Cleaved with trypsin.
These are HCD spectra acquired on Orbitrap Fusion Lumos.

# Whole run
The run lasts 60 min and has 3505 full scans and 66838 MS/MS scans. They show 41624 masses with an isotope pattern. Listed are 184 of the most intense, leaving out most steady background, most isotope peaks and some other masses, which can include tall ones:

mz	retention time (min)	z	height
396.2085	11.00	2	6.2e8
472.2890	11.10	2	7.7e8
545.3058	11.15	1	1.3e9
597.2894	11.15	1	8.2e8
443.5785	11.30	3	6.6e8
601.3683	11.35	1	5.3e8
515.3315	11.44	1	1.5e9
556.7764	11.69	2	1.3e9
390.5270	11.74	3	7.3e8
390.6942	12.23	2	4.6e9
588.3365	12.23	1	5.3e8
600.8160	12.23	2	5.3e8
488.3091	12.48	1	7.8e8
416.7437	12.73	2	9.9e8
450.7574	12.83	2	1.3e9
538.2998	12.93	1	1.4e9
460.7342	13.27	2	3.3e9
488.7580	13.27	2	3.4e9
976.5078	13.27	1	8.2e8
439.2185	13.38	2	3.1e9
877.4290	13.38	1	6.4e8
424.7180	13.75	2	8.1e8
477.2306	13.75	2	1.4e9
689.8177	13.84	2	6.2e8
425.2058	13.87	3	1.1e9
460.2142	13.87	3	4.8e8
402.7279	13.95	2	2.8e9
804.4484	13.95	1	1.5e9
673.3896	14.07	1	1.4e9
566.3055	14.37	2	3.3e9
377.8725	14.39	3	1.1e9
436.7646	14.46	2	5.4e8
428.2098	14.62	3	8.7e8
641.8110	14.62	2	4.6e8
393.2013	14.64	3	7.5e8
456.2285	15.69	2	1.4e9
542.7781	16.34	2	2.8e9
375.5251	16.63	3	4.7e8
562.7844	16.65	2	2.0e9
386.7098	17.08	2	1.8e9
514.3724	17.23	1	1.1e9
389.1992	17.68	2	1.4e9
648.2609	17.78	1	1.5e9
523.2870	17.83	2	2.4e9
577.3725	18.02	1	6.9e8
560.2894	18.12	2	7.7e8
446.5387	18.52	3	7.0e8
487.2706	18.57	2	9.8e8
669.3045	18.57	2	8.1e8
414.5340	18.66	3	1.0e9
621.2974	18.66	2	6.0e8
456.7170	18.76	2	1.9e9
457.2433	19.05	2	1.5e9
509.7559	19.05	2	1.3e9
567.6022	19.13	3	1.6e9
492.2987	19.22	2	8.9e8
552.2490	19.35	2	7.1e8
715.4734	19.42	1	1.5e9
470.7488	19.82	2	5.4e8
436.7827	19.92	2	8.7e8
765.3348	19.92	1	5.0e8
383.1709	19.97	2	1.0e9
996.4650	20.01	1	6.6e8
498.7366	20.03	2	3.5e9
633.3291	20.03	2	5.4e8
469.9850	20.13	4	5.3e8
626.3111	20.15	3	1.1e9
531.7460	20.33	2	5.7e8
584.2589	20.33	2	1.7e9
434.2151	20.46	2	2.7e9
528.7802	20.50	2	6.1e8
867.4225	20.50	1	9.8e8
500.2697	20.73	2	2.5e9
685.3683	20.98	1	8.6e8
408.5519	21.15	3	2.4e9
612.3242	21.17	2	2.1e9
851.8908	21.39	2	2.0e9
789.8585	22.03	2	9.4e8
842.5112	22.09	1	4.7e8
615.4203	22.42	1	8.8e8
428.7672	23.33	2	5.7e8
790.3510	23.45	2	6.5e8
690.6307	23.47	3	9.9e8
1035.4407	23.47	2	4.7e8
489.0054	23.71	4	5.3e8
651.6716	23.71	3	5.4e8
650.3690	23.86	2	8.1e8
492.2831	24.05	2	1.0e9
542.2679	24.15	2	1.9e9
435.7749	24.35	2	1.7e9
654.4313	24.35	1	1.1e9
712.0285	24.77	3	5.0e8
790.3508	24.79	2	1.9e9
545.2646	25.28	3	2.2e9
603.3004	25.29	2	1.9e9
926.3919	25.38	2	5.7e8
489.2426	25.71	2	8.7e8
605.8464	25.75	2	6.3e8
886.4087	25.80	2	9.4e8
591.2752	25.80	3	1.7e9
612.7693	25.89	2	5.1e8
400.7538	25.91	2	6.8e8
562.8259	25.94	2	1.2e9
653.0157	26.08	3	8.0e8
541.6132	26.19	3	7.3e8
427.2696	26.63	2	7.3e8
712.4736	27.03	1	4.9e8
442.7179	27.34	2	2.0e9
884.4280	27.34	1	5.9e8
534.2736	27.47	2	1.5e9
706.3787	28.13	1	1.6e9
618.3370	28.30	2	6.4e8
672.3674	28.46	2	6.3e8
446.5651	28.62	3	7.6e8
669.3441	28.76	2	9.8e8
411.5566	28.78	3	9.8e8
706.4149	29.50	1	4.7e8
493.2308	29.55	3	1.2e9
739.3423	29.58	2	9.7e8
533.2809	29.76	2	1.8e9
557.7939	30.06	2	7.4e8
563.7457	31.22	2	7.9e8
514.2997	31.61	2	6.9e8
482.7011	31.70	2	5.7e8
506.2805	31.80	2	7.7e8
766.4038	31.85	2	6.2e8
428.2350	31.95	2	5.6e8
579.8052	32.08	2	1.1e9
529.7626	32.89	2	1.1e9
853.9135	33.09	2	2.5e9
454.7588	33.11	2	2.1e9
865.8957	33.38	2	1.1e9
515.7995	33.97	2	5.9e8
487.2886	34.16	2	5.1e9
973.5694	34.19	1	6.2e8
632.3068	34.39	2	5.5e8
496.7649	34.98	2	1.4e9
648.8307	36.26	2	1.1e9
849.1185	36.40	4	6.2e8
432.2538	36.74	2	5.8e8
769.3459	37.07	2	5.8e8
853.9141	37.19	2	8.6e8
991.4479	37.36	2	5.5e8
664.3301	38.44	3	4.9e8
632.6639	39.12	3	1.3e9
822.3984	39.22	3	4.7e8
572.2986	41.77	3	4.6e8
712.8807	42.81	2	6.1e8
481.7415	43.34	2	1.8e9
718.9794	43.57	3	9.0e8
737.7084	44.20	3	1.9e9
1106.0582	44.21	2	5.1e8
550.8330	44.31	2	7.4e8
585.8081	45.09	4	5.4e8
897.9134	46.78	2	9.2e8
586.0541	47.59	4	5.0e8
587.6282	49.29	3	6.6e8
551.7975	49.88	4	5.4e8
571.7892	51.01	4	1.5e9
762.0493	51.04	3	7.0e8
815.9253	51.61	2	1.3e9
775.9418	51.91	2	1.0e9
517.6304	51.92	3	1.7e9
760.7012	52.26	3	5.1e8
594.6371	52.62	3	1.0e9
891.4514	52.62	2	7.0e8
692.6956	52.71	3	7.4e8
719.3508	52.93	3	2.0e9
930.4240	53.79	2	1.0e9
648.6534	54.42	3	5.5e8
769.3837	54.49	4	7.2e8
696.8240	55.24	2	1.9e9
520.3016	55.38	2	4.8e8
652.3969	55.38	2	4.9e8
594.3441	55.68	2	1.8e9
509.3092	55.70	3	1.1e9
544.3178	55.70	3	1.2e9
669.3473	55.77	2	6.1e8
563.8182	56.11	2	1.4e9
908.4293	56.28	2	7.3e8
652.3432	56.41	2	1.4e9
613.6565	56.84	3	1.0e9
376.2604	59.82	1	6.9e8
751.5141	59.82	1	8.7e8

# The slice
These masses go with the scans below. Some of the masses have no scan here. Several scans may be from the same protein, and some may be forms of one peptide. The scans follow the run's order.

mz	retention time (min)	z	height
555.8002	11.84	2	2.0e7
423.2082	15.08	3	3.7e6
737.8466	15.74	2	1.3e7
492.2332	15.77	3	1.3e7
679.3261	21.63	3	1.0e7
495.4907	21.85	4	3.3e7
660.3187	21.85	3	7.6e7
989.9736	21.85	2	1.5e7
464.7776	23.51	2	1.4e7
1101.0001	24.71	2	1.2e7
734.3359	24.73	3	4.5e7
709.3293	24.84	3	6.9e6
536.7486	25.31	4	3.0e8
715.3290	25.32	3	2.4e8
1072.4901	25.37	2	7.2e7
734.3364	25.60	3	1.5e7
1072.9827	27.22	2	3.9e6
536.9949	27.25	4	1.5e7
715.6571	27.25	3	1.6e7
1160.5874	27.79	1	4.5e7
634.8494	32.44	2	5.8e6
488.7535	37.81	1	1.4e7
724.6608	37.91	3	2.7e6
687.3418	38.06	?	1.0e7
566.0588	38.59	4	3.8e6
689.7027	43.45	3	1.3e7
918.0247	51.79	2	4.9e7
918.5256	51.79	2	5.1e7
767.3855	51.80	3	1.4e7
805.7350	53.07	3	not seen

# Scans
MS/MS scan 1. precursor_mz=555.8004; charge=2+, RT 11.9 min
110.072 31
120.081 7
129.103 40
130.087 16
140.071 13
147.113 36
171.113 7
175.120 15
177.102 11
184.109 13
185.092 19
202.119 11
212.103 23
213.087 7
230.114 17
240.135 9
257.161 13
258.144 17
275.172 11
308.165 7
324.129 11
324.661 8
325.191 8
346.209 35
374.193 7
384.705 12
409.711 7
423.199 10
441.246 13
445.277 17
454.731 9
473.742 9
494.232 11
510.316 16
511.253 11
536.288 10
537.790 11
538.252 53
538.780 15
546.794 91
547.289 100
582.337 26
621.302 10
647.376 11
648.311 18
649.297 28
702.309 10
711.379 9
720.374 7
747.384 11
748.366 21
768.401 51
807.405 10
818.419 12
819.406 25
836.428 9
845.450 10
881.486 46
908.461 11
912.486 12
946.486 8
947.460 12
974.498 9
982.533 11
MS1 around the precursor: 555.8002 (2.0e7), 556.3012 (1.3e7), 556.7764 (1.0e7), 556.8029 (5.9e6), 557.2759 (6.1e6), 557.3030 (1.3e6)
Putative peptide: QTLGEHVAQK (99%)
Ion assignments: H immonium (110.072); y1-H2O (129.103); y1-NH3 (130.087); y1 (147.113); int LG (171.113); a2 (202.119); b2-H2O (212.103); b2-NH3 (213.087); b2 (230.114); y2-H2O (257.161); y2-NH3 (258.144); y2 (275.172); int GEH (324.129); b6-H2O^2+ (324.661); b3-H2O (325.191); y3 (346.209); b7-H2O^2+ (374.193); y7^2+ (384.705); b8-H2O^2+ (409.711); int GEHV (423.199); y8^2+ (441.246); y4 (445.277); b9-H2O^2+ (473.742); b5-H2O (511.253); precursor-H2O^2+ (546.794); precursor-NH3^2+ (547.289); y5 (582.337); b6-H2O (648.311); b6-NH3 (649.297); y6 (711.379); b7-H2O (747.384); b7-NH3 (748.366); y7 (768.401); b8-H2O (818.419); b8-NH3 (819.406); b8 (836.428); y8 (881.486); b9-NH3 (947.460); y9 (982.533)

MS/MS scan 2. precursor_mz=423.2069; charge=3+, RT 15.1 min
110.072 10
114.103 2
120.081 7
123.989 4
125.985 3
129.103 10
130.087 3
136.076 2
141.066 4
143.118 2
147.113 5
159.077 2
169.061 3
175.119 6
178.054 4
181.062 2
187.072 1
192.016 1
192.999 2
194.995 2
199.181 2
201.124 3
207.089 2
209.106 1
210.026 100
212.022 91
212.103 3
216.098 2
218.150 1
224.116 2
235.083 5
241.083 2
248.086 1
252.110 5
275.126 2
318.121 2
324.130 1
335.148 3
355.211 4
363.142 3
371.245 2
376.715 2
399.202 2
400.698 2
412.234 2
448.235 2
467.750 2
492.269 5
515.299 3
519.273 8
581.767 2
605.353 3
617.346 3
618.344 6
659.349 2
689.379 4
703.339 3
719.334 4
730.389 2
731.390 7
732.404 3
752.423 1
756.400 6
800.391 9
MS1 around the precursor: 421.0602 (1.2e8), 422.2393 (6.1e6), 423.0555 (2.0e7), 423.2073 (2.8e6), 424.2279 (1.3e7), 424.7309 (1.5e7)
Putative peptide: EGEEAFIHHAK (90%)
Ion assignments: H immonium (110.072); F immonium (120.081); y1-H2O (129.103); y1-NH3 (130.087); y1 (147.113); a2 (159.077); b2-H2O (169.061); b2 (187.072); y2-NH3 (201.124); y2 (218.150); y3 (355.211); y6^2+ (376.715); y7^2+ (412.234); y8-H2O^2+ (467.750); y4 (492.269); y5 (605.353); y6 (752.423)

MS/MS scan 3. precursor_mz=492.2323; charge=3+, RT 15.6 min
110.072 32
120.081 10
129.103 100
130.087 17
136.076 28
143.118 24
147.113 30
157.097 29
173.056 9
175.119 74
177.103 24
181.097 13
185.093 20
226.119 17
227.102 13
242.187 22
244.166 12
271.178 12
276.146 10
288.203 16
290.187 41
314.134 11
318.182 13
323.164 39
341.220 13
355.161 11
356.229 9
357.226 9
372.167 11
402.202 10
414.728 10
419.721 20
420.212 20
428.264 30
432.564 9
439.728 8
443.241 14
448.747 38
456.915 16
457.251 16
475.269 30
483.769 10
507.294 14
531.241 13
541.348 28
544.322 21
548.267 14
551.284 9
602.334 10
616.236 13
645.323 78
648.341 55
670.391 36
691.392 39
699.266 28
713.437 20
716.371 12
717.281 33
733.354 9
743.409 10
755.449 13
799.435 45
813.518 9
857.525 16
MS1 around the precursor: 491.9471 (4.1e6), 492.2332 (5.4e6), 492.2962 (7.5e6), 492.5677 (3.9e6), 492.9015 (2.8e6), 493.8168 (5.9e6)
Putative peptide: AYHDETLPQESGK (99%)
Ion assignments: H immonium (110.072); y1-H2O (129.103); y1-NH3 (130.087); Y immonium (136.076); y1 (147.113); y6^2+ (323.164); int PQE (355.161); b3 (372.167); y4-H2O (402.202); y4 (420.212); y5-NH3 (531.241); y5 (548.267); b5 (616.236); y6 (645.323); b6-H2O (699.266); b6 (717.281)

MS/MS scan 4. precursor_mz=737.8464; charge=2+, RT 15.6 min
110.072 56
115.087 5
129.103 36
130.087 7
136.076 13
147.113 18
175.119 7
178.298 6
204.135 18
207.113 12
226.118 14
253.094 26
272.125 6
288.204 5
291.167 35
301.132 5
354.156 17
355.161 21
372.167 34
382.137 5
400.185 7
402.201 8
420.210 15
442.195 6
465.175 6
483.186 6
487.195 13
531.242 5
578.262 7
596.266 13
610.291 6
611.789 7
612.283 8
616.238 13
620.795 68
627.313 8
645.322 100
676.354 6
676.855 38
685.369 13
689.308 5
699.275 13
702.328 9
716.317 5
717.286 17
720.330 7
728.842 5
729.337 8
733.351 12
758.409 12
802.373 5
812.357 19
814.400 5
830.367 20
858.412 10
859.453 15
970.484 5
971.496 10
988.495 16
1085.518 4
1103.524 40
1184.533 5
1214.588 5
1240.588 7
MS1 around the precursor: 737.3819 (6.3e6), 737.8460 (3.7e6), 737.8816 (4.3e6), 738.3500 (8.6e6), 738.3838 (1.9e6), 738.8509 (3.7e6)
Same neutral mass as scan 3, in a different charge state and at about the same time. Recurring here: that scan's b3, b5, b6, y1, y4 and y6.
Putative peptide: AYHDETLPQESGK (99%)
Ion assignments: H immonium (110.072); y1-H2O (129.103); y1-NH3 (130.087); Y immonium (136.076); y1 (147.113); y2 (204.135); a2 (207.113); int PQ (226.118); int HD (253.094); y3 (291.167); int YH (301.132); b3-H2O (354.156); int PQE (355.161); b3 (372.167); int HDE (382.137); y4-H2O (402.201); y4 (420.210); int PQES (442.195); int HDET (483.186); b4 (487.195); y5-NH3 (531.242); y11-H2O^2+ (611.789); y11-NH3^2+ (612.283); b5 (616.238); y11^2+ (620.795); y6-H2O (627.313); y6 (645.322); b6-H2O (699.275); y12^2+ (702.328); b6 (717.286); precursor-H2O^2+ (728.842); precursor-NH3^2+ (729.337); y7 (758.409); a7 (802.373); b7-H2O (812.357); b7 (830.367); y8 (859.453); y9-H2O (970.484); y9 (988.495); y10-H2O (1085.518); y10 (1103.524); b10 (1184.533); y11 (1240.588)

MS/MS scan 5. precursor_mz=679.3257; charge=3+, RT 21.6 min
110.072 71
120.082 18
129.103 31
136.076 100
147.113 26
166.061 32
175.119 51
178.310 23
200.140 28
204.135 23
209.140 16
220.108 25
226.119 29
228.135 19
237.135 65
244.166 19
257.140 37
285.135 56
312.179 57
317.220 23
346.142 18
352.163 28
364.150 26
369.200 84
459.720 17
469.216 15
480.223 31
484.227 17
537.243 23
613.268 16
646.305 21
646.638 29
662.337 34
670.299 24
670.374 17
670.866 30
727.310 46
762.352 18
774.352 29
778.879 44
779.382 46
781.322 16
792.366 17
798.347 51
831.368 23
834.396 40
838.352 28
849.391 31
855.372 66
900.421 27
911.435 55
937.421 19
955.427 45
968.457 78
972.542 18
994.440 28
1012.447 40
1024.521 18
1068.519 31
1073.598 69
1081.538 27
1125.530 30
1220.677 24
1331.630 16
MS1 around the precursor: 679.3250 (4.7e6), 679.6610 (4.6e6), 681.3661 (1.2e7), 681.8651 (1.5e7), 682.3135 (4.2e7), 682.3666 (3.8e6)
Putative peptide: VHDQPQSYILQNEDH(cam)R (35%) / VHDQPQSYILQNED(cam)HR (35%)
Positional isomers that this scan does not fully resolve.
Ion assignments (first sequence): H immonium (110.072); Y immonium (136.076); y1 (175.119); a2 (209.140); int QP (226.119); b2 (237.135); b3 (352.163); y2 (369.200); b8-H2O^2+ (469.216); b4 (480.223); y3 (484.227); y4 (613.268); y15^3+ (646.305); y15^3+ iso1 (646.638); y5 (727.310); b7-H2O (774.352); y12^2+ (778.879); y12^2+ iso1 (779.382); b7 (792.366); b14^2+ (834.396); y6-NH3 (838.352); y6 (855.372); y14^2+ (900.421); b8-H2O (937.421); b8 (955.427); y7 (968.457); b9 (1068.519); y8 (1081.538); y10 (1331.630)

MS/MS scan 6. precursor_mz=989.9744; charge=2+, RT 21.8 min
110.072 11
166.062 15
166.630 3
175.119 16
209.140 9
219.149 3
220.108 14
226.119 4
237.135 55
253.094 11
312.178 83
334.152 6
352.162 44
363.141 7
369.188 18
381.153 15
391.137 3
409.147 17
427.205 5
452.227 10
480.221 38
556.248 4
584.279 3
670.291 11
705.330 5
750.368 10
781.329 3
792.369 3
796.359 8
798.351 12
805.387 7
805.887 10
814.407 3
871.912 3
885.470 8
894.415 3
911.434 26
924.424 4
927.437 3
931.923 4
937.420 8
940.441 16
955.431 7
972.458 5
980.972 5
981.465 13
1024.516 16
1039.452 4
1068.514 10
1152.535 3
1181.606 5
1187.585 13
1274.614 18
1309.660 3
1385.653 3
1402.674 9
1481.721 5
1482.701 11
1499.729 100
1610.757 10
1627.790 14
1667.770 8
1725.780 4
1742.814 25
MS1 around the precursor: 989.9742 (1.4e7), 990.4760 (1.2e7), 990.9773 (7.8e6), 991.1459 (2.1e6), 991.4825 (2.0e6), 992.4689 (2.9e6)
Putative peptide: VHDQPQSYILQNEDHR (99%)
Ion assignments: H immonium (110.072); y1 (175.119); a2 (209.140); int QP (226.119); b2 (237.135); int HD (253.094); y2 (312.178); b3-H2O (334.152); b3 (352.162); int HDQ (381.153); y3 (427.205); a4 (452.227); b4 (480.221); y4 (556.248); y5 (670.291); b6 (705.330); y12^2+ (750.368); y6-NH3 (781.329); b7 (792.369); y6 (798.351); y13-H2O^2+ (805.387); y13-NH3^2+ (805.887); y14^2+ (871.912); y7-NH3 (894.415); y7 (911.434); a8 (927.437); y15-NH3^2+ (931.923); b8-H2O (937.420); y15^2+ (940.441); b8 (955.431); precursor-H2O^2+ (980.972); precursor-NH3^2+ (981.465); y8 (1024.516); b9 (1068.514); b10 (1181.606); y9 (1187.585); y10 (1274.614); b11 (1309.660); y11-NH3 (1385.653); y11 (1402.674); y12-H2O (1481.721); y12-NH3 (1482.701); y12 (1499.729); y13-NH3 (1610.757); y13 (1627.790); b14 (1667.770); y14-NH3 (1725.780); y14 (1742.814)

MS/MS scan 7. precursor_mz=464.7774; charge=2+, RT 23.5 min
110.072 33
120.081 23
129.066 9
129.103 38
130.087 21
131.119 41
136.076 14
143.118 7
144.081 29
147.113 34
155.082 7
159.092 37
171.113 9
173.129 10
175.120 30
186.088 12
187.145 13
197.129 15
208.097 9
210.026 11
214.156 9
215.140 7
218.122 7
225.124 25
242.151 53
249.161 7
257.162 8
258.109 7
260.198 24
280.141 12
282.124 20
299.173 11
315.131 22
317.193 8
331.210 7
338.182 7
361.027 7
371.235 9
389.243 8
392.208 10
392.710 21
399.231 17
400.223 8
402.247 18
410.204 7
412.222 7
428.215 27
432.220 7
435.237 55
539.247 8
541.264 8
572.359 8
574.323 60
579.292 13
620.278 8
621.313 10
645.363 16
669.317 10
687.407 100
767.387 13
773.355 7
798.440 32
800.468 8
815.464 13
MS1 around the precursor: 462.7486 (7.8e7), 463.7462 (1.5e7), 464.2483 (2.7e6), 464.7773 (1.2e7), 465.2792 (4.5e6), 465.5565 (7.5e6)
Putative peptide: LQIGQEIK (98%)
Ion assignments: y1-H2O (129.103); y1-NH3 (130.087); y1 (147.113); a2 (214.156); b2-NH3 (225.124); b2 (242.151); y2 (260.198); int QIG (299.173); int GQE (315.131); y3-H2O (371.235); y3 (389.243); y7-H2O^2+ (399.231); int IGQE (428.215); y5 (574.323); y6 (687.407); y7-NH3 (798.440); y7 (815.464)

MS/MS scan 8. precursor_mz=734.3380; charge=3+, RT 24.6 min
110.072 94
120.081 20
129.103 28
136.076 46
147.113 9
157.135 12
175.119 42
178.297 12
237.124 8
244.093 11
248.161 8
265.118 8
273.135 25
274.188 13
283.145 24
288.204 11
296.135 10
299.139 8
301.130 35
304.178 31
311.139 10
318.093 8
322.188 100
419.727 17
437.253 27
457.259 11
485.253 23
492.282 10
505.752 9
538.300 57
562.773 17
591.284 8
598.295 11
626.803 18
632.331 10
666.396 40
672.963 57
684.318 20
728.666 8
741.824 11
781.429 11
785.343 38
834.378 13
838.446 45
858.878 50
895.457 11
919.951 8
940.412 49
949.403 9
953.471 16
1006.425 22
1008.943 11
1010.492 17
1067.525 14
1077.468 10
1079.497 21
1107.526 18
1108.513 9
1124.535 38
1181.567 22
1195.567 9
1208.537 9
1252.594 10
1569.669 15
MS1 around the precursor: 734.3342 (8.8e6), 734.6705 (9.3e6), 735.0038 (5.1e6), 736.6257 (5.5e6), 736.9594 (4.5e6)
Putative peptide: none found

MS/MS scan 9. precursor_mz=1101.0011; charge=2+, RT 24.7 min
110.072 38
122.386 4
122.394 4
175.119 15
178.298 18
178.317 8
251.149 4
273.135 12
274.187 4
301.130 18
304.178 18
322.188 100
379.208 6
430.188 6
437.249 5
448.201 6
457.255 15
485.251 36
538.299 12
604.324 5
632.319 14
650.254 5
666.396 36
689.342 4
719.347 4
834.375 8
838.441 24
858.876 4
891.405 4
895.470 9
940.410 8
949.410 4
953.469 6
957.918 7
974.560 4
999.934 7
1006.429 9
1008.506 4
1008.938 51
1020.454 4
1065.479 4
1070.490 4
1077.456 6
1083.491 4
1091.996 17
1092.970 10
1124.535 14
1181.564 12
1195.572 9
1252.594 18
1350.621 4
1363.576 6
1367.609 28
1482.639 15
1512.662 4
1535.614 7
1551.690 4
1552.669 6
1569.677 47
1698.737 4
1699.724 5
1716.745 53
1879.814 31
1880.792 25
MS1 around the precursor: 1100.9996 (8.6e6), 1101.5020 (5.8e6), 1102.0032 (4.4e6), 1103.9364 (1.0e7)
Putative peptide: ALHYFSDD(cam)AGNDGDKTYVR (50%) / ALHYFSDDAGND(cam)GDKTYVR (10%)
Positional isomers that this scan does not fully resolve.
Ion assignments (first sequence): H immonium (110.072); y1 (175.119); int LH (251.149); int HY-CO (273.135); y2 (274.187); int HY (301.130); b3-H2O (304.178); b3 (322.188); y3 (437.249); int HYF (448.201); a4 (457.255); b4 (485.251); y4 (538.299); a5 (604.324); b5 (632.319); y5 (666.396); b6 (719.347); b7 (834.375); y7 (838.441); y15^2+ (858.876); y16^2+ (940.410); y8 (953.469); y17-H2O^2+ (999.934); b8 (1006.429); y17^2+ (1008.938); y18^2+ (1065.479); b9 (1077.456); precursor-H2O^2+ (1091.996); y10 (1124.535); y11 (1195.572); y12 (1367.609); y13 (1482.639); b14 (1535.614); y14-NH3 (1552.669); y14 (1569.677); y15-H2O (1698.737); y15-NH3 (1699.724); y15 (1716.745); y16 (1879.814)

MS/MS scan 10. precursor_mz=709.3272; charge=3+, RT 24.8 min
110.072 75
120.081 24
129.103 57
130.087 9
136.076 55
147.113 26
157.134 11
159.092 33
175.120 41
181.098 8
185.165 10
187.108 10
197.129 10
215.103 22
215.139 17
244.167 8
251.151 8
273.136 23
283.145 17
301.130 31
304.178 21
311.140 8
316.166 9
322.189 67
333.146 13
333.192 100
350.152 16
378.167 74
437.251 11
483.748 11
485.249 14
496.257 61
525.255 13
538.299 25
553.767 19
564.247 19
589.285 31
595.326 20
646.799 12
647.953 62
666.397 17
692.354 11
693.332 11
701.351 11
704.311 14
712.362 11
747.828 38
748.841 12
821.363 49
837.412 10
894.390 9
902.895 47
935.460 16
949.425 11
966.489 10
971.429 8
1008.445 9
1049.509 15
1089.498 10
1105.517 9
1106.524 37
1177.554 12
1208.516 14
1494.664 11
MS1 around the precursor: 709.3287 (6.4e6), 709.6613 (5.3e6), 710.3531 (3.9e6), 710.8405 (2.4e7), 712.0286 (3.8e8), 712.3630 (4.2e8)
Putative peptide: ALHYFSDDAGND(-h2o)GDKTYVR (45%) / ALHYFSDDAGNDGD(-h2o)KTYVR (45%)
Positional isomers that this scan does not fully resolve.
Ion assignments (first sequence): H immonium (110.072); F immonium (120.081); Y immonium (136.076); a2 (157.134); y1 (175.120); int LH (251.151); int HY-CO (273.136); int YF-CO (283.145); int HY (301.130); b3-H2O (304.178); int YF (311.140); b3 (322.189); y3 (437.251); b4 (485.249); y9^2+ (525.255); y4 (538.299); y10^2+ (553.767); y11^2+ (589.285); y12^2+ (646.799); y17^3+ (647.953); y5 (666.397); y13^2+ (704.311); y14^2+ (747.828); y15^2+ (821.363); y16-NH3^2+ (894.390); y16^2+ (902.895); y8 (935.460); y17^2+ (971.429); y9 (1049.509); y10-NH3 (1089.498); y10 (1106.524); y11 (1177.554)

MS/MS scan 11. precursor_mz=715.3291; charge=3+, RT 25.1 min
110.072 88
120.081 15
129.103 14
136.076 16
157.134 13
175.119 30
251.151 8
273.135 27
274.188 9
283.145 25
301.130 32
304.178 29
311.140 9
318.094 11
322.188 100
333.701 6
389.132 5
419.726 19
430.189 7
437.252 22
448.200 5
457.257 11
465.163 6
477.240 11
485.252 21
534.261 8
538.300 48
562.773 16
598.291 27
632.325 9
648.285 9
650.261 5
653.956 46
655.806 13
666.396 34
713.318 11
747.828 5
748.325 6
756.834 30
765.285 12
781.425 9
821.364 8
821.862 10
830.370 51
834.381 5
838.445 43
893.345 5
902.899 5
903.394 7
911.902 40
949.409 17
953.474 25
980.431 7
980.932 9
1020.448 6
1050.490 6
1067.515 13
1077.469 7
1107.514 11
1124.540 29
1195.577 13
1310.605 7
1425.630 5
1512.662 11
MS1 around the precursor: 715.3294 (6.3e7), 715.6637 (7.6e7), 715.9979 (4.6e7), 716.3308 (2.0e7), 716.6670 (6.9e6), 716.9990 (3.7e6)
Putative peptide: ALHYFSDDAGNDGDKTYVR (99%)
Ion assignments: H immonium (110.072); F immonium (120.081); Y immonium (136.076); a2 (157.134); y1 (175.119); int LH (251.151); int HY-CO (273.135); y2 (274.188); int YF-CO (283.145); int HY (301.130); b3-H2O (304.178); int YF (311.140); int SDD (318.094); b3 (322.188); y5^2+ (333.701); int SDDA (389.132); y7^2+ (419.726); y3 (437.252); int HYF (448.200); a4 (457.257); int FSDD (465.163); y8^2+ (477.240); b4 (485.252); y9^2+ (534.261); y4 (538.300); y10^2+ (562.773); y11^2+ (598.291); b5 (632.325); y17^3+ (653.956); y12^2+ (655.806); y5 (666.396); y13^2+ (713.318); y14-H2O^2+ (747.828); y14-NH3^2+ (748.325); y14^2+ (756.834); y6 (781.425); y15-H2O^2+ (821.364); y15-NH3^2+ (821.862); y15^2+ (830.370); b7 (834.381); y7 (838.445); y16-H2O^2+ (902.899); y16-NH3^2+ (903.394); y16^2+ (911.902); b8 (949.409); y8 (953.474); y17^2+ (980.431); y17^2+ iso1 (980.932); b9 (1020.448); y9-NH3 (1050.490); y9 (1067.515); b10 (1077.469); y10-NH3 (1107.514); y10 (1124.540); y11 (1195.577); y12 (1310.605); y13 (1425.630); y14 (1512.662)

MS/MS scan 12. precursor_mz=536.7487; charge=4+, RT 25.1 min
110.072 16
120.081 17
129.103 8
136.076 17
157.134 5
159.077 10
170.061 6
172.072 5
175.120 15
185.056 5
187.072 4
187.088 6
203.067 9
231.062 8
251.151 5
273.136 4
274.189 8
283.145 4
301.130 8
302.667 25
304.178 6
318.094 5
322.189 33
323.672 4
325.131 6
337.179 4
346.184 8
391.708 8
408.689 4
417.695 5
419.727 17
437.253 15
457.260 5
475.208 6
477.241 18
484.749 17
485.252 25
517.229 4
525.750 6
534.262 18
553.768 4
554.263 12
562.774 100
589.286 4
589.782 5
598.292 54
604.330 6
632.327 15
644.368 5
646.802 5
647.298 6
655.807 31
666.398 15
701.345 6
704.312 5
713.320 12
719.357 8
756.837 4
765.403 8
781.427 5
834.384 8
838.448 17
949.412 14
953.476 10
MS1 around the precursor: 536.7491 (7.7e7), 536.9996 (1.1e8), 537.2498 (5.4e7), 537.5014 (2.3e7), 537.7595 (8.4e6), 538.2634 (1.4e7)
Same neutral mass as scan 11, at another charge and at about the same time. Recurring here: scan 11's y8, y8^2+, y9^2+, y10^2+, y11^2+, y12^2+, y13^2+ and y14^2+.
Putative peptide: ALHYFSDDAGNDGDKTYVR (99%)
Ion assignments: H immonium (110.072); F immonium (120.081); Y immonium (136.076); a2 (157.134); int DA-CO (159.077); int GN (172.072); y1 (175.120); int SD-H2O (185.056); int DA (187.072); int SD (203.067); int DD (231.062); int LH (251.151); int HY-CO (273.136); y2 (274.189); int HY (301.130); b3-H2O (304.178); int SDD (318.094); b3 (322.189); b7-H2O^2+ (408.689); b7^2+ (417.695); y7^2+ (419.727); y3 (437.253); a4 (457.260); b8^2+ (475.208); y8^2+ (477.241); b4 (485.252); y9-NH3^2+ (525.750); y9^2+ (534.262); y10-H2O^2+ (553.768); y10-NH3^2+ (554.263); y10^2+ (562.774); y11-H2O^2+ (589.286); y11-NH3^2+ (589.782); y11^2+ (598.292); a5 (604.330); b5 (632.327); y12-H2O^2+ (646.802); y12-NH3^2+ (647.298); y12^2+ (655.807); y5 (666.398); b6-H2O (701.345); y13-H2O^2+ (704.312); y13^2+ (713.320); b6 (719.357); y14^2+ (756.837); y6 (781.427); b7 (834.384); y7 (838.448); b8 (949.412); y8 (953.476)

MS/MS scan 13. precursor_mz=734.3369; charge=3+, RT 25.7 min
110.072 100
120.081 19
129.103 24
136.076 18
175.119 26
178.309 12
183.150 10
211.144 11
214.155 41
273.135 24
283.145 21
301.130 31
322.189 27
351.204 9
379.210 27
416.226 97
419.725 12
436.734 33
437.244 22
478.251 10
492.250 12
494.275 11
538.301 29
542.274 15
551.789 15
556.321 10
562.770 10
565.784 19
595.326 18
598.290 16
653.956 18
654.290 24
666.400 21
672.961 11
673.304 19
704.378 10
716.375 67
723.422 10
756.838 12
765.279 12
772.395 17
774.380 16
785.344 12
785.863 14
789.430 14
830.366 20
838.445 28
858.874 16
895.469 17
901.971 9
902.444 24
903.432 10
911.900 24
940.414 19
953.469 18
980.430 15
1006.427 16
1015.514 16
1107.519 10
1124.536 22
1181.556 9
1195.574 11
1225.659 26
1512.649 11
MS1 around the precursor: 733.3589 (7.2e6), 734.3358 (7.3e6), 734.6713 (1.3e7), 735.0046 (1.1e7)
Relative to scan 12, this peptide measures about 57.02 Da heavier. Recurring here: scan 12's y1, y5, y7, y7^2+, y8, y10^2+, y11^2+ and y14^2+. Shifted by that mass: that scan's b3 to 379.210, b4 to 542.274, b8 to 1006.427.
Putative peptide: (cam)-ALHYFSDDAGNDGDKTYVR (65%) / ALH(cam)YFSDDAGNDGDKTYVR (5%)
Positional isomers that this scan does not fully resolve.
Ion assignments (first sequence): H immonium (110.072); F immonium (120.081); Y immonium (136.076); y1 (175.119); a2 (214.155); int HY-CO (273.135); int HY (301.130); b3 (379.210); y7^2+ (419.725); y4 (538.301); b4 (542.274); y10^2+ (562.770); y11^2+ (598.290); y17^3+ (653.956); y17^3+ iso1 (654.290); y5 (666.400); y14^2+ (756.838); y15^2+ (830.366); y7 (838.445); y16^2+ (911.900); y8 (953.469); y17^2+ (980.430); b8 (1006.427); y10-NH3 (1107.519); y10 (1124.536); y11 (1195.574); y14 (1512.649)

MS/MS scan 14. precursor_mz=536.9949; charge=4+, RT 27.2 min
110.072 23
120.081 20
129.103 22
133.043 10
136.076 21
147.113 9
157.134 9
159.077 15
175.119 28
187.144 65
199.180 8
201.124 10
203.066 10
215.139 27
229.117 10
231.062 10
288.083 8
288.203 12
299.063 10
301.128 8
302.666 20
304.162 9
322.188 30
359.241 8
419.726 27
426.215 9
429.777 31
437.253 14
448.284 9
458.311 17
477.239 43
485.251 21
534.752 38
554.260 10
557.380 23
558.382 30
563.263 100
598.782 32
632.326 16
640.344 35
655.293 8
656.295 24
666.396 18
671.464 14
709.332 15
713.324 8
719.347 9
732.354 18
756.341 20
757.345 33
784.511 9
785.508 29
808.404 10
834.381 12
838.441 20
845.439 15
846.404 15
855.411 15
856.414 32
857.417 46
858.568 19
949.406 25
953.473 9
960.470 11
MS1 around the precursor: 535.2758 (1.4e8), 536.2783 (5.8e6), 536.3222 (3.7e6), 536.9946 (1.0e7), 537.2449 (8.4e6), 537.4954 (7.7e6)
Against scan 12, the neutral mass is about 0.98 Da heavier. The peaks in common include that scan's b8, y1, y3, y5, y7, y7^2+, y8 and y8^2+. Moved by the same mass, divided by the ion's charge: scan 12's y9^2+ to 534.752, y10^2+ to 563.263, y11^2+ to 598.782, y12^2+ to 656.295.
Putative peptide: ALHYFSDDAGN(deam)DGDKTYVR (99%)
Ion assignments: H immonium (110.072); F immonium (120.081); Y immonium (136.076); a2 (157.134); y1 (175.119); int SD (203.066); int DD (231.062); int GN(deam)D (288.083); int HY (301.128); b3 (322.188); y7^2+ (419.726); y3 (437.253); y8^2+ (477.239); b4 (485.251); y9^2+ (534.752); y10-H2O^2+ (554.260); y10^2+ (563.263); y11^2+ (598.782); b5 (632.326); y12^2+ (656.295); y5 (666.396); b6 (719.347); b7 (834.381); y7 (838.441); b8 (949.406); y8 (953.473)

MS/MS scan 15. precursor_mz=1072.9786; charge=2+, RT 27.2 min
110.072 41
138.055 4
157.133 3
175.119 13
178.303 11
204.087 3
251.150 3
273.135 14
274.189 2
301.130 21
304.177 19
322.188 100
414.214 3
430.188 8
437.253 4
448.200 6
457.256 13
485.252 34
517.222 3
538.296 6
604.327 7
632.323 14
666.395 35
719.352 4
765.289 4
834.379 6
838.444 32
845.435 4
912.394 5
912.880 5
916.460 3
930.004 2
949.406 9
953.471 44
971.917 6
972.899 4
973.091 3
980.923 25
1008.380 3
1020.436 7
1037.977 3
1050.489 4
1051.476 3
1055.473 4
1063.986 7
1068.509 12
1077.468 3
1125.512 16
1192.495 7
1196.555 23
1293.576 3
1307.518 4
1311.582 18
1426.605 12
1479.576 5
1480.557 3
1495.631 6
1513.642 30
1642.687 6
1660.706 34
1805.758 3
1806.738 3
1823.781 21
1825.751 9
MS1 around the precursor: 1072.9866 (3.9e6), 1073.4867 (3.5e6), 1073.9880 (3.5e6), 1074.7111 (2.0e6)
Same neutral mass as scan 14, in a different charge state and at about the same time. The peaks in common include scan 14's b6, b7, b8, y1, y3, y5, y7 and y8.
Putative peptide: ALHYFSDDAGN(deam)DGDKTYVR (99%)
Ion assignments: H immonium (110.072); a2 (157.133); y1 (175.119); int LH (251.150); int HY-CO (273.135); y2 (274.189); int HY (301.130); b3-H2O (304.177); b3 (322.188); int LHY (414.214); y3 (437.253); int HYF (448.200); a4 (457.256); b4 (485.252); y4 (538.296); a5 (604.327); b5 (632.323); y5 (666.395); b6 (719.352); b7 (834.379); y7 (838.444); y16^2+ (912.394); b8 (949.406); y8 (953.471); y17-H2O^2+ (971.917); y17^2+ (980.923); b9 (1020.436); y9-H2O (1050.489); y9-NH3 (1051.476); precursor-H2O^2+ (1063.986); y9 (1068.509); b10 (1077.468); y10 (1125.512); b11 (1192.495); y11 (1196.555); y12-H2O (1293.576); b12 (1307.518); y12 (1311.582); y13 (1426.605); b14 (1479.576); y14-H2O (1495.631); y14 (1513.642); y15-H2O (1642.687); y15 (1660.706); y16-H2O (1805.758); y16-NH3 (1806.738); y16 (1823.781)

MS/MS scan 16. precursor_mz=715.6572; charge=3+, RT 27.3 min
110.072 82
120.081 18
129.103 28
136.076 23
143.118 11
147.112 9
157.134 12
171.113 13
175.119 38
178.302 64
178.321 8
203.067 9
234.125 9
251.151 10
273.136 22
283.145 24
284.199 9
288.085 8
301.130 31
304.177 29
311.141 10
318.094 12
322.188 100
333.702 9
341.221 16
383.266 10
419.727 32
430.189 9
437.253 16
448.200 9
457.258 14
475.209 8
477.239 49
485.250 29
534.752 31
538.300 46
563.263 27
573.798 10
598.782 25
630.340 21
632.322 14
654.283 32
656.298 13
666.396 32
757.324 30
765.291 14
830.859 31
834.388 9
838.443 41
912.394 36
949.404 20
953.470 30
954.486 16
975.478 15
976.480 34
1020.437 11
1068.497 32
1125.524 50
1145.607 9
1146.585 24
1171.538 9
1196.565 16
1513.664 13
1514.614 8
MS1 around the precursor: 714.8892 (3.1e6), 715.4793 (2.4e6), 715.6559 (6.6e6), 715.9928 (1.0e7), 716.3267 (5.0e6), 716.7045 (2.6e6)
The same neutral mass as scan 14, in a different charge state and at about the same time. The peaks in common include scan 14's y7, y7^2+, y8, y8^2+, y9^2+, y10^2+, y11^2+ and y12^2+.
Putative peptide: ALHYFSDDAGN(deam)DGDKTYVR (99%)
Ion assignments: H immonium (110.072); F immonium (120.081); Y immonium (136.076); a2 (157.134); y1 (175.119); int SD (203.067); b4-H2O^2+ (234.125); int LH (251.151); int HY-CO (273.136); int YF-CO (283.145); int GN(deam)D (288.085); int HY (301.130); b3-H2O (304.177); int YF (311.141); int SDD (318.094); b3 (322.188); y5^2+ (333.702); y7^2+ (419.727); y3 (437.253); int HYF (448.200); a4 (457.258); b8^2+ (475.209); y8^2+ (477.239); b4 (485.250); y9^2+ (534.752); y4 (538.300); y10^2+ (563.263); y11^2+ (598.782); b5 (632.322); y17^3+ (654.283); y12^2+ (656.298); y5 (666.396); y14^2+ (757.324); y15^2+ (830.859); b7 (834.388); y7 (838.443); y16^2+ (912.394); b8 (949.404); y8 (953.470); b9 (1020.437); y9 (1068.497); y10 (1125.524); y11 (1196.565)

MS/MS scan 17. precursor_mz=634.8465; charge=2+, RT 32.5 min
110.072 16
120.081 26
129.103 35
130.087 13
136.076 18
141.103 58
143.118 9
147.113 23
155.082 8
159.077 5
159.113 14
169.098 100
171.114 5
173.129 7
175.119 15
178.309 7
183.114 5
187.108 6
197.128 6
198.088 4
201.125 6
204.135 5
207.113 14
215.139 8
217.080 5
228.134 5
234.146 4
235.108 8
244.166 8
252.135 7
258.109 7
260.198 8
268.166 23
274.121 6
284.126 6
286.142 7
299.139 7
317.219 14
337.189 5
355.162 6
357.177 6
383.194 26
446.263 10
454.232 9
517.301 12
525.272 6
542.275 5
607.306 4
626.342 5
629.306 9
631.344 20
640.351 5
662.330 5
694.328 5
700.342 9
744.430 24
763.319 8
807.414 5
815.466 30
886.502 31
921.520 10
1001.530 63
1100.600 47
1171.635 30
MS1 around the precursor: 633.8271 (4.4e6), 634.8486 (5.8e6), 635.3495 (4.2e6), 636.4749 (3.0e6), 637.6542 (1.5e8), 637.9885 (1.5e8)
Putative peptide: (fo)-TQVPALEQQVK (90%)
Ion assignments: y1-H2O (129.103); y1-NH3 (130.087); y1 (147.113); b2 (258.109); b3 (357.177); b4 (454.232); b5 (525.272); precursor-NH3^2+ (626.342); y5 (631.344); y6 (744.430); y7 (815.466)

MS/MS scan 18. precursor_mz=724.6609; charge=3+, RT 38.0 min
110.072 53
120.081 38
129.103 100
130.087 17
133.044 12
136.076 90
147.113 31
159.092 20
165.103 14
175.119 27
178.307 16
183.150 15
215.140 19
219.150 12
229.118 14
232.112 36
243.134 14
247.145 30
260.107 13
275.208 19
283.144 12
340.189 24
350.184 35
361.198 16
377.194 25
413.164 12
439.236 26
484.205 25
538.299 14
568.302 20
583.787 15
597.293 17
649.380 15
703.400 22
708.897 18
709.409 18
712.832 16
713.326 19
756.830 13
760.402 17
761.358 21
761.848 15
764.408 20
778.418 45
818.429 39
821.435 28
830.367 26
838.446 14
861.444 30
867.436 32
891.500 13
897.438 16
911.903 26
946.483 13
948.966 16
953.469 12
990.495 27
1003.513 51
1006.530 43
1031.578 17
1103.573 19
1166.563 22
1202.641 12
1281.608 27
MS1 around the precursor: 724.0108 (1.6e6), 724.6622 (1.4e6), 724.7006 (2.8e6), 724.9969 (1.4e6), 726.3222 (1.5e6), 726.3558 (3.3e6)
Putative peptide: (fo)-ALHYFSDDAGNDGDKTYVR (30%)
Ion assignments: H immonium (110.072); F immonium (120.081); Y immonium (136.076); y1 (175.119); b3 (350.184); y4 (538.299); y13^2+ (713.326); y14^2+ (756.830); y6-NH3 (764.408); y15^2+ (830.367); y7 (838.446); y16^2+ (911.903); y8 (953.469)

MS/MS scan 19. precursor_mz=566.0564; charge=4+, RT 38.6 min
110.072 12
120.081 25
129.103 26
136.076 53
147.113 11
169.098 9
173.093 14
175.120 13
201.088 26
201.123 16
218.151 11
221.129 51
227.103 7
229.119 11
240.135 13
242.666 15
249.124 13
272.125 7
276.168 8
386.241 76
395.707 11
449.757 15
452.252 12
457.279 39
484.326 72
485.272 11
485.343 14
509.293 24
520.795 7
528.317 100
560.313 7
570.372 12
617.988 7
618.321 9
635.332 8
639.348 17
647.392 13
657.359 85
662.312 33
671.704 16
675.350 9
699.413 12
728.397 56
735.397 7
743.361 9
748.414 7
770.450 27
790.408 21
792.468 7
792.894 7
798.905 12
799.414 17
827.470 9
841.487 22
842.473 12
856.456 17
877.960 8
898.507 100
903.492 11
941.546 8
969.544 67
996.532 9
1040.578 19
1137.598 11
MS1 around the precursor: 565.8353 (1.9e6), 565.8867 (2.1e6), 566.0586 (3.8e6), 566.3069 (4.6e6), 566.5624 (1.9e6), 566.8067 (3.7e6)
Putative peptide: not identified

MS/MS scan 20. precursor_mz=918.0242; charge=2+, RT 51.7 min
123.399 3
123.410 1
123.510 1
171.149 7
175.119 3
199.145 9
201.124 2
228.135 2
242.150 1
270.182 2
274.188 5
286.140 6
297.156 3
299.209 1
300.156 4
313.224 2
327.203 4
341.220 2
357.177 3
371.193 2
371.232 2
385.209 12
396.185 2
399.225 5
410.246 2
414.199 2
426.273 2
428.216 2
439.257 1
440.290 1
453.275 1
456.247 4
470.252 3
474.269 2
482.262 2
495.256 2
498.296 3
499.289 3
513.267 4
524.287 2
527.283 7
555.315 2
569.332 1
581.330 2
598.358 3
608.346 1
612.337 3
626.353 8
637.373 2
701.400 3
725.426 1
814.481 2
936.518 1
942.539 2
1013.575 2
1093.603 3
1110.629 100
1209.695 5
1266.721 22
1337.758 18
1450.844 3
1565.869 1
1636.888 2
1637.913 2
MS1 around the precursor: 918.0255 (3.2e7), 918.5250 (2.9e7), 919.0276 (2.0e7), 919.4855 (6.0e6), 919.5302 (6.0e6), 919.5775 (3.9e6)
Putative peptide: VVAN(deam)IAGVPAQINIAEVR (99%)
Ion assignments: a2 (171.149); y1 (175.119); b2 (199.145); int IN (228.135); int QI (242.150); b3 (270.182); y2 (274.188); int VAN(deam) (286.140); int PAQ (297.156); int AN(deam)I (300.156); int INI (341.220); int N(deam)IAG (357.177); int AN(deam)IA (371.193); b4 (385.209); int VAN(deam)I (399.225); int NIAE (428.216); y4 (474.269); b5 (498.296); int PAQIN (524.287); b6 (569.332); a7 (598.358); b7-H2O (608.346); b7 (626.353); int PAQINI (637.373); y6 (701.400); b8 (725.426); y7 (814.481); y8 (942.539); y9 (1013.575); y10-NH3 (1093.603); y10 (1110.629); y11 (1209.695); y12 (1266.721); y13 (1337.758); y14 (1450.844); y15 (1565.869)

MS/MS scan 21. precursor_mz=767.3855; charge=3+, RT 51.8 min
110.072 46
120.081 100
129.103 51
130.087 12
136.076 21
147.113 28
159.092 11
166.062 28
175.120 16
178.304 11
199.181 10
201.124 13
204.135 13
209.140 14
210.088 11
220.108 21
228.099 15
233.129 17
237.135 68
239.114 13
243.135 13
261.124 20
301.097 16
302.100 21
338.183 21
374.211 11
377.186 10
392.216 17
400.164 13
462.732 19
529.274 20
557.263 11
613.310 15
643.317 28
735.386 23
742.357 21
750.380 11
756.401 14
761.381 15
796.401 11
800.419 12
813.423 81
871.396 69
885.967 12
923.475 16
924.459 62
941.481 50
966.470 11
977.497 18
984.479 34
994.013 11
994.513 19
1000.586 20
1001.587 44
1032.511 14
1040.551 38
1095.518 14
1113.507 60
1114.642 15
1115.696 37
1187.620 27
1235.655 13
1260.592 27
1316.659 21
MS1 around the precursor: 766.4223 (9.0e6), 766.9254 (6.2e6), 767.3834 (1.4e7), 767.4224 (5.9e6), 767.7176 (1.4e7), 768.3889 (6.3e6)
Putative peptide: VHTFQEEIEFVQGLNHSTGK (99%)
Ion assignments: H immonium (110.072); F immonium (120.081); y1-H2O (129.103); y1-NH3 (130.087); y1 (147.113); y2 (204.135); a2 (209.140); b2 (237.135); int HT (239.114); int EI (243.135); b3 (338.183); int TFQ (377.186); y4 (392.216); y9-NH3^2+ (462.732); y5 (529.274); b9^2+ (557.263); b5 (613.310); y6 (643.317); b6 (742.357); y7 (756.401); precursor-H2O^3+ (761.381); y8-NH3 (796.401); y8 (813.423); b7 (871.396); y9-H2O (923.475); y9-NH3 (924.459); y9 (941.481); b8-H2O (966.470); b8 (984.479); y18^2+ (1032.511); y10 (1040.551); b9-H2O (1095.518); y11 (1187.620); b10 (1260.592); y12 (1316.659)

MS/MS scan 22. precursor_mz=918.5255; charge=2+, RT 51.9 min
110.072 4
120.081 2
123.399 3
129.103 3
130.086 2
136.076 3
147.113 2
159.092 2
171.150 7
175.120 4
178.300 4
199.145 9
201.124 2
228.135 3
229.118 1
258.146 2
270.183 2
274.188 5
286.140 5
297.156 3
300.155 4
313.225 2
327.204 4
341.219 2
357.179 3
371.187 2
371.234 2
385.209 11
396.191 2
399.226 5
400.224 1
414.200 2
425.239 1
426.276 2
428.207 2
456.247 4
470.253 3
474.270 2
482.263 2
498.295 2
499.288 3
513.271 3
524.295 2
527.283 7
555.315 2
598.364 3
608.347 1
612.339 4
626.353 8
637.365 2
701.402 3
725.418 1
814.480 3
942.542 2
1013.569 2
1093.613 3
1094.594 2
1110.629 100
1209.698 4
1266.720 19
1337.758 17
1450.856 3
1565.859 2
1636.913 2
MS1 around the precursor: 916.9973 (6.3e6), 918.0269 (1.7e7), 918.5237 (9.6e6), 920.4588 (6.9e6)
Putative peptide: VVAN(deam)IAGVPAQINIAEVR isolated at M+1 (90%)
Ion assignments: a2 (171.150); y1 (175.120); b2 (199.145); int N(deam)I-CO (201.124); int IN (228.135); int N(deam)I (229.118); b3 (270.183); y2 (274.188); int VAN(deam) (286.140); int PAQ (297.156); int AN(deam)I (300.155); int INI (341.219); int N(deam)IAG (357.179); b4 (385.209); int VAN(deam)I (399.226); y4 (474.270); b5 (498.295); b7-H2O (608.347); b7 (626.353); int PAQINI (637.365); y6 (701.402); b8 (725.418); y7 (814.480); y8 (942.542); y9 (1013.569); y10-NH3 (1093.613); y10 (1110.629); y11 (1209.698); y12 (1266.720); y13 (1337.758); y14 (1450.856); y15 (1565.859); y16 (1636.913)

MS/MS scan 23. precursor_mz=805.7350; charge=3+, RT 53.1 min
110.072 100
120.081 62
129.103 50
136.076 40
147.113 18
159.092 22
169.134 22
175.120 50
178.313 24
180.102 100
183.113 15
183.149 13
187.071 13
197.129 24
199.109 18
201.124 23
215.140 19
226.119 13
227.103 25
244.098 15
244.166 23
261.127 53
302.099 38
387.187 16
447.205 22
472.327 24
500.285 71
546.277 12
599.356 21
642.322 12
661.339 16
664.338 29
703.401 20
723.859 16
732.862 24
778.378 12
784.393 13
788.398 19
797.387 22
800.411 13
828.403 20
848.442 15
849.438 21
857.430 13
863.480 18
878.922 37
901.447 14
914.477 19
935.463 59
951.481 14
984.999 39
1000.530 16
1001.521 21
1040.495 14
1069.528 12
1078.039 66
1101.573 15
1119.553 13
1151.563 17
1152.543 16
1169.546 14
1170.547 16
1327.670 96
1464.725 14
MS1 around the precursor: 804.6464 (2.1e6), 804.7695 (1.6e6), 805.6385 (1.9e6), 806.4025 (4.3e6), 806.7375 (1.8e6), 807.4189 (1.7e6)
Putative peptide: IM(ox)WVLYEHPETHFEDLALR (99%)
Ion assignments: H immonium (110.072); F immonium (120.081); Y immonium (136.076); W immonium (159.092); y1 (175.120); b2-CH4SO (197.129); int PE-CO (199.109); int PE (227.103); b2 (261.127); b3 (447.205); y4 (472.327); b4 (546.277); y11^2+ (664.338); y12-H2O^2+ (723.859); y12^2+ (732.862); y13^2+ (797.387); y14^2+ (878.922); y15^2+ (935.463); y16^2+ (984.999); y8 (1000.530); y17-NH3^2+ (1069.528); y17^2+ (1078.039); y9 (1101.573); y18-CH4SO^2+ (1119.553); y18^2+ (1151.563); y11 (1327.670); y12 (1464.725)

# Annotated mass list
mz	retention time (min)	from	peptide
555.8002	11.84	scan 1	QTLGEHVAQK
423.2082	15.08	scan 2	EGEEAFIHHAK
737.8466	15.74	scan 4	AYHDETLPQESGK
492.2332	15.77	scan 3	AYHDETLPQESGK
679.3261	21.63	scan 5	VHDQPQSYILQNEDH(cam)R (only a guess)
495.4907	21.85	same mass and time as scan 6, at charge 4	VHDQPQSYILQNEDHR
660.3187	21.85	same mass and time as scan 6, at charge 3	VHDQPQSYILQNEDHR
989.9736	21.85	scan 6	VHDQPQSYILQNEDHR
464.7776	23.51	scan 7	LQIGQEIK
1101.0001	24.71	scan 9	ALHYFSDD(cam)AGNDGDKTYVR (uncertain)
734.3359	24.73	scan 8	unknown
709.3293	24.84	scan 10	ALHYFSDDAGND(-h2o)GDKTYVR (site uncertain)
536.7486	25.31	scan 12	ALHYFSDDAGNDGDKTYVR
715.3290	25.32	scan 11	ALHYFSDDAGNDGDKTYVR
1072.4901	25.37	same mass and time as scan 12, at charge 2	ALHYFSDDAGNDGDKTYVR
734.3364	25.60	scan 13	(cam)-ALHYFSDDAGNDGDKTYVR (uncertain)
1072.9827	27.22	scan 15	ALHYFSDDAGN(deam)DGDKTYVR
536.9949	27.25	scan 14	ALHYFSDDAGN(deam)DGDKTYVR
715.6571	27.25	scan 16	ALHYFSDDAGN(deam)DGDKTYVR
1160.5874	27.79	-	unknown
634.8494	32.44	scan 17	(fo)-TQVPALEQQVK
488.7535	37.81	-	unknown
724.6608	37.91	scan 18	(fo)-ALHYFSDDAGNDGDKTYVR (only a guess)
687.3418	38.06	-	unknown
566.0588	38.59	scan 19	unknown
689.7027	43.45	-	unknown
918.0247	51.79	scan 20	VVAN(deam)IAGVPAQINIAEVR
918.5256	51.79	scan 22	VVAN(deam)IAGVPAQINIAEVR isolated at M+1
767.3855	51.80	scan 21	VHTFQEEIEFVQGLNHSTGK
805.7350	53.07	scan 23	IM(ox)WVLYEHPETHFEDLALR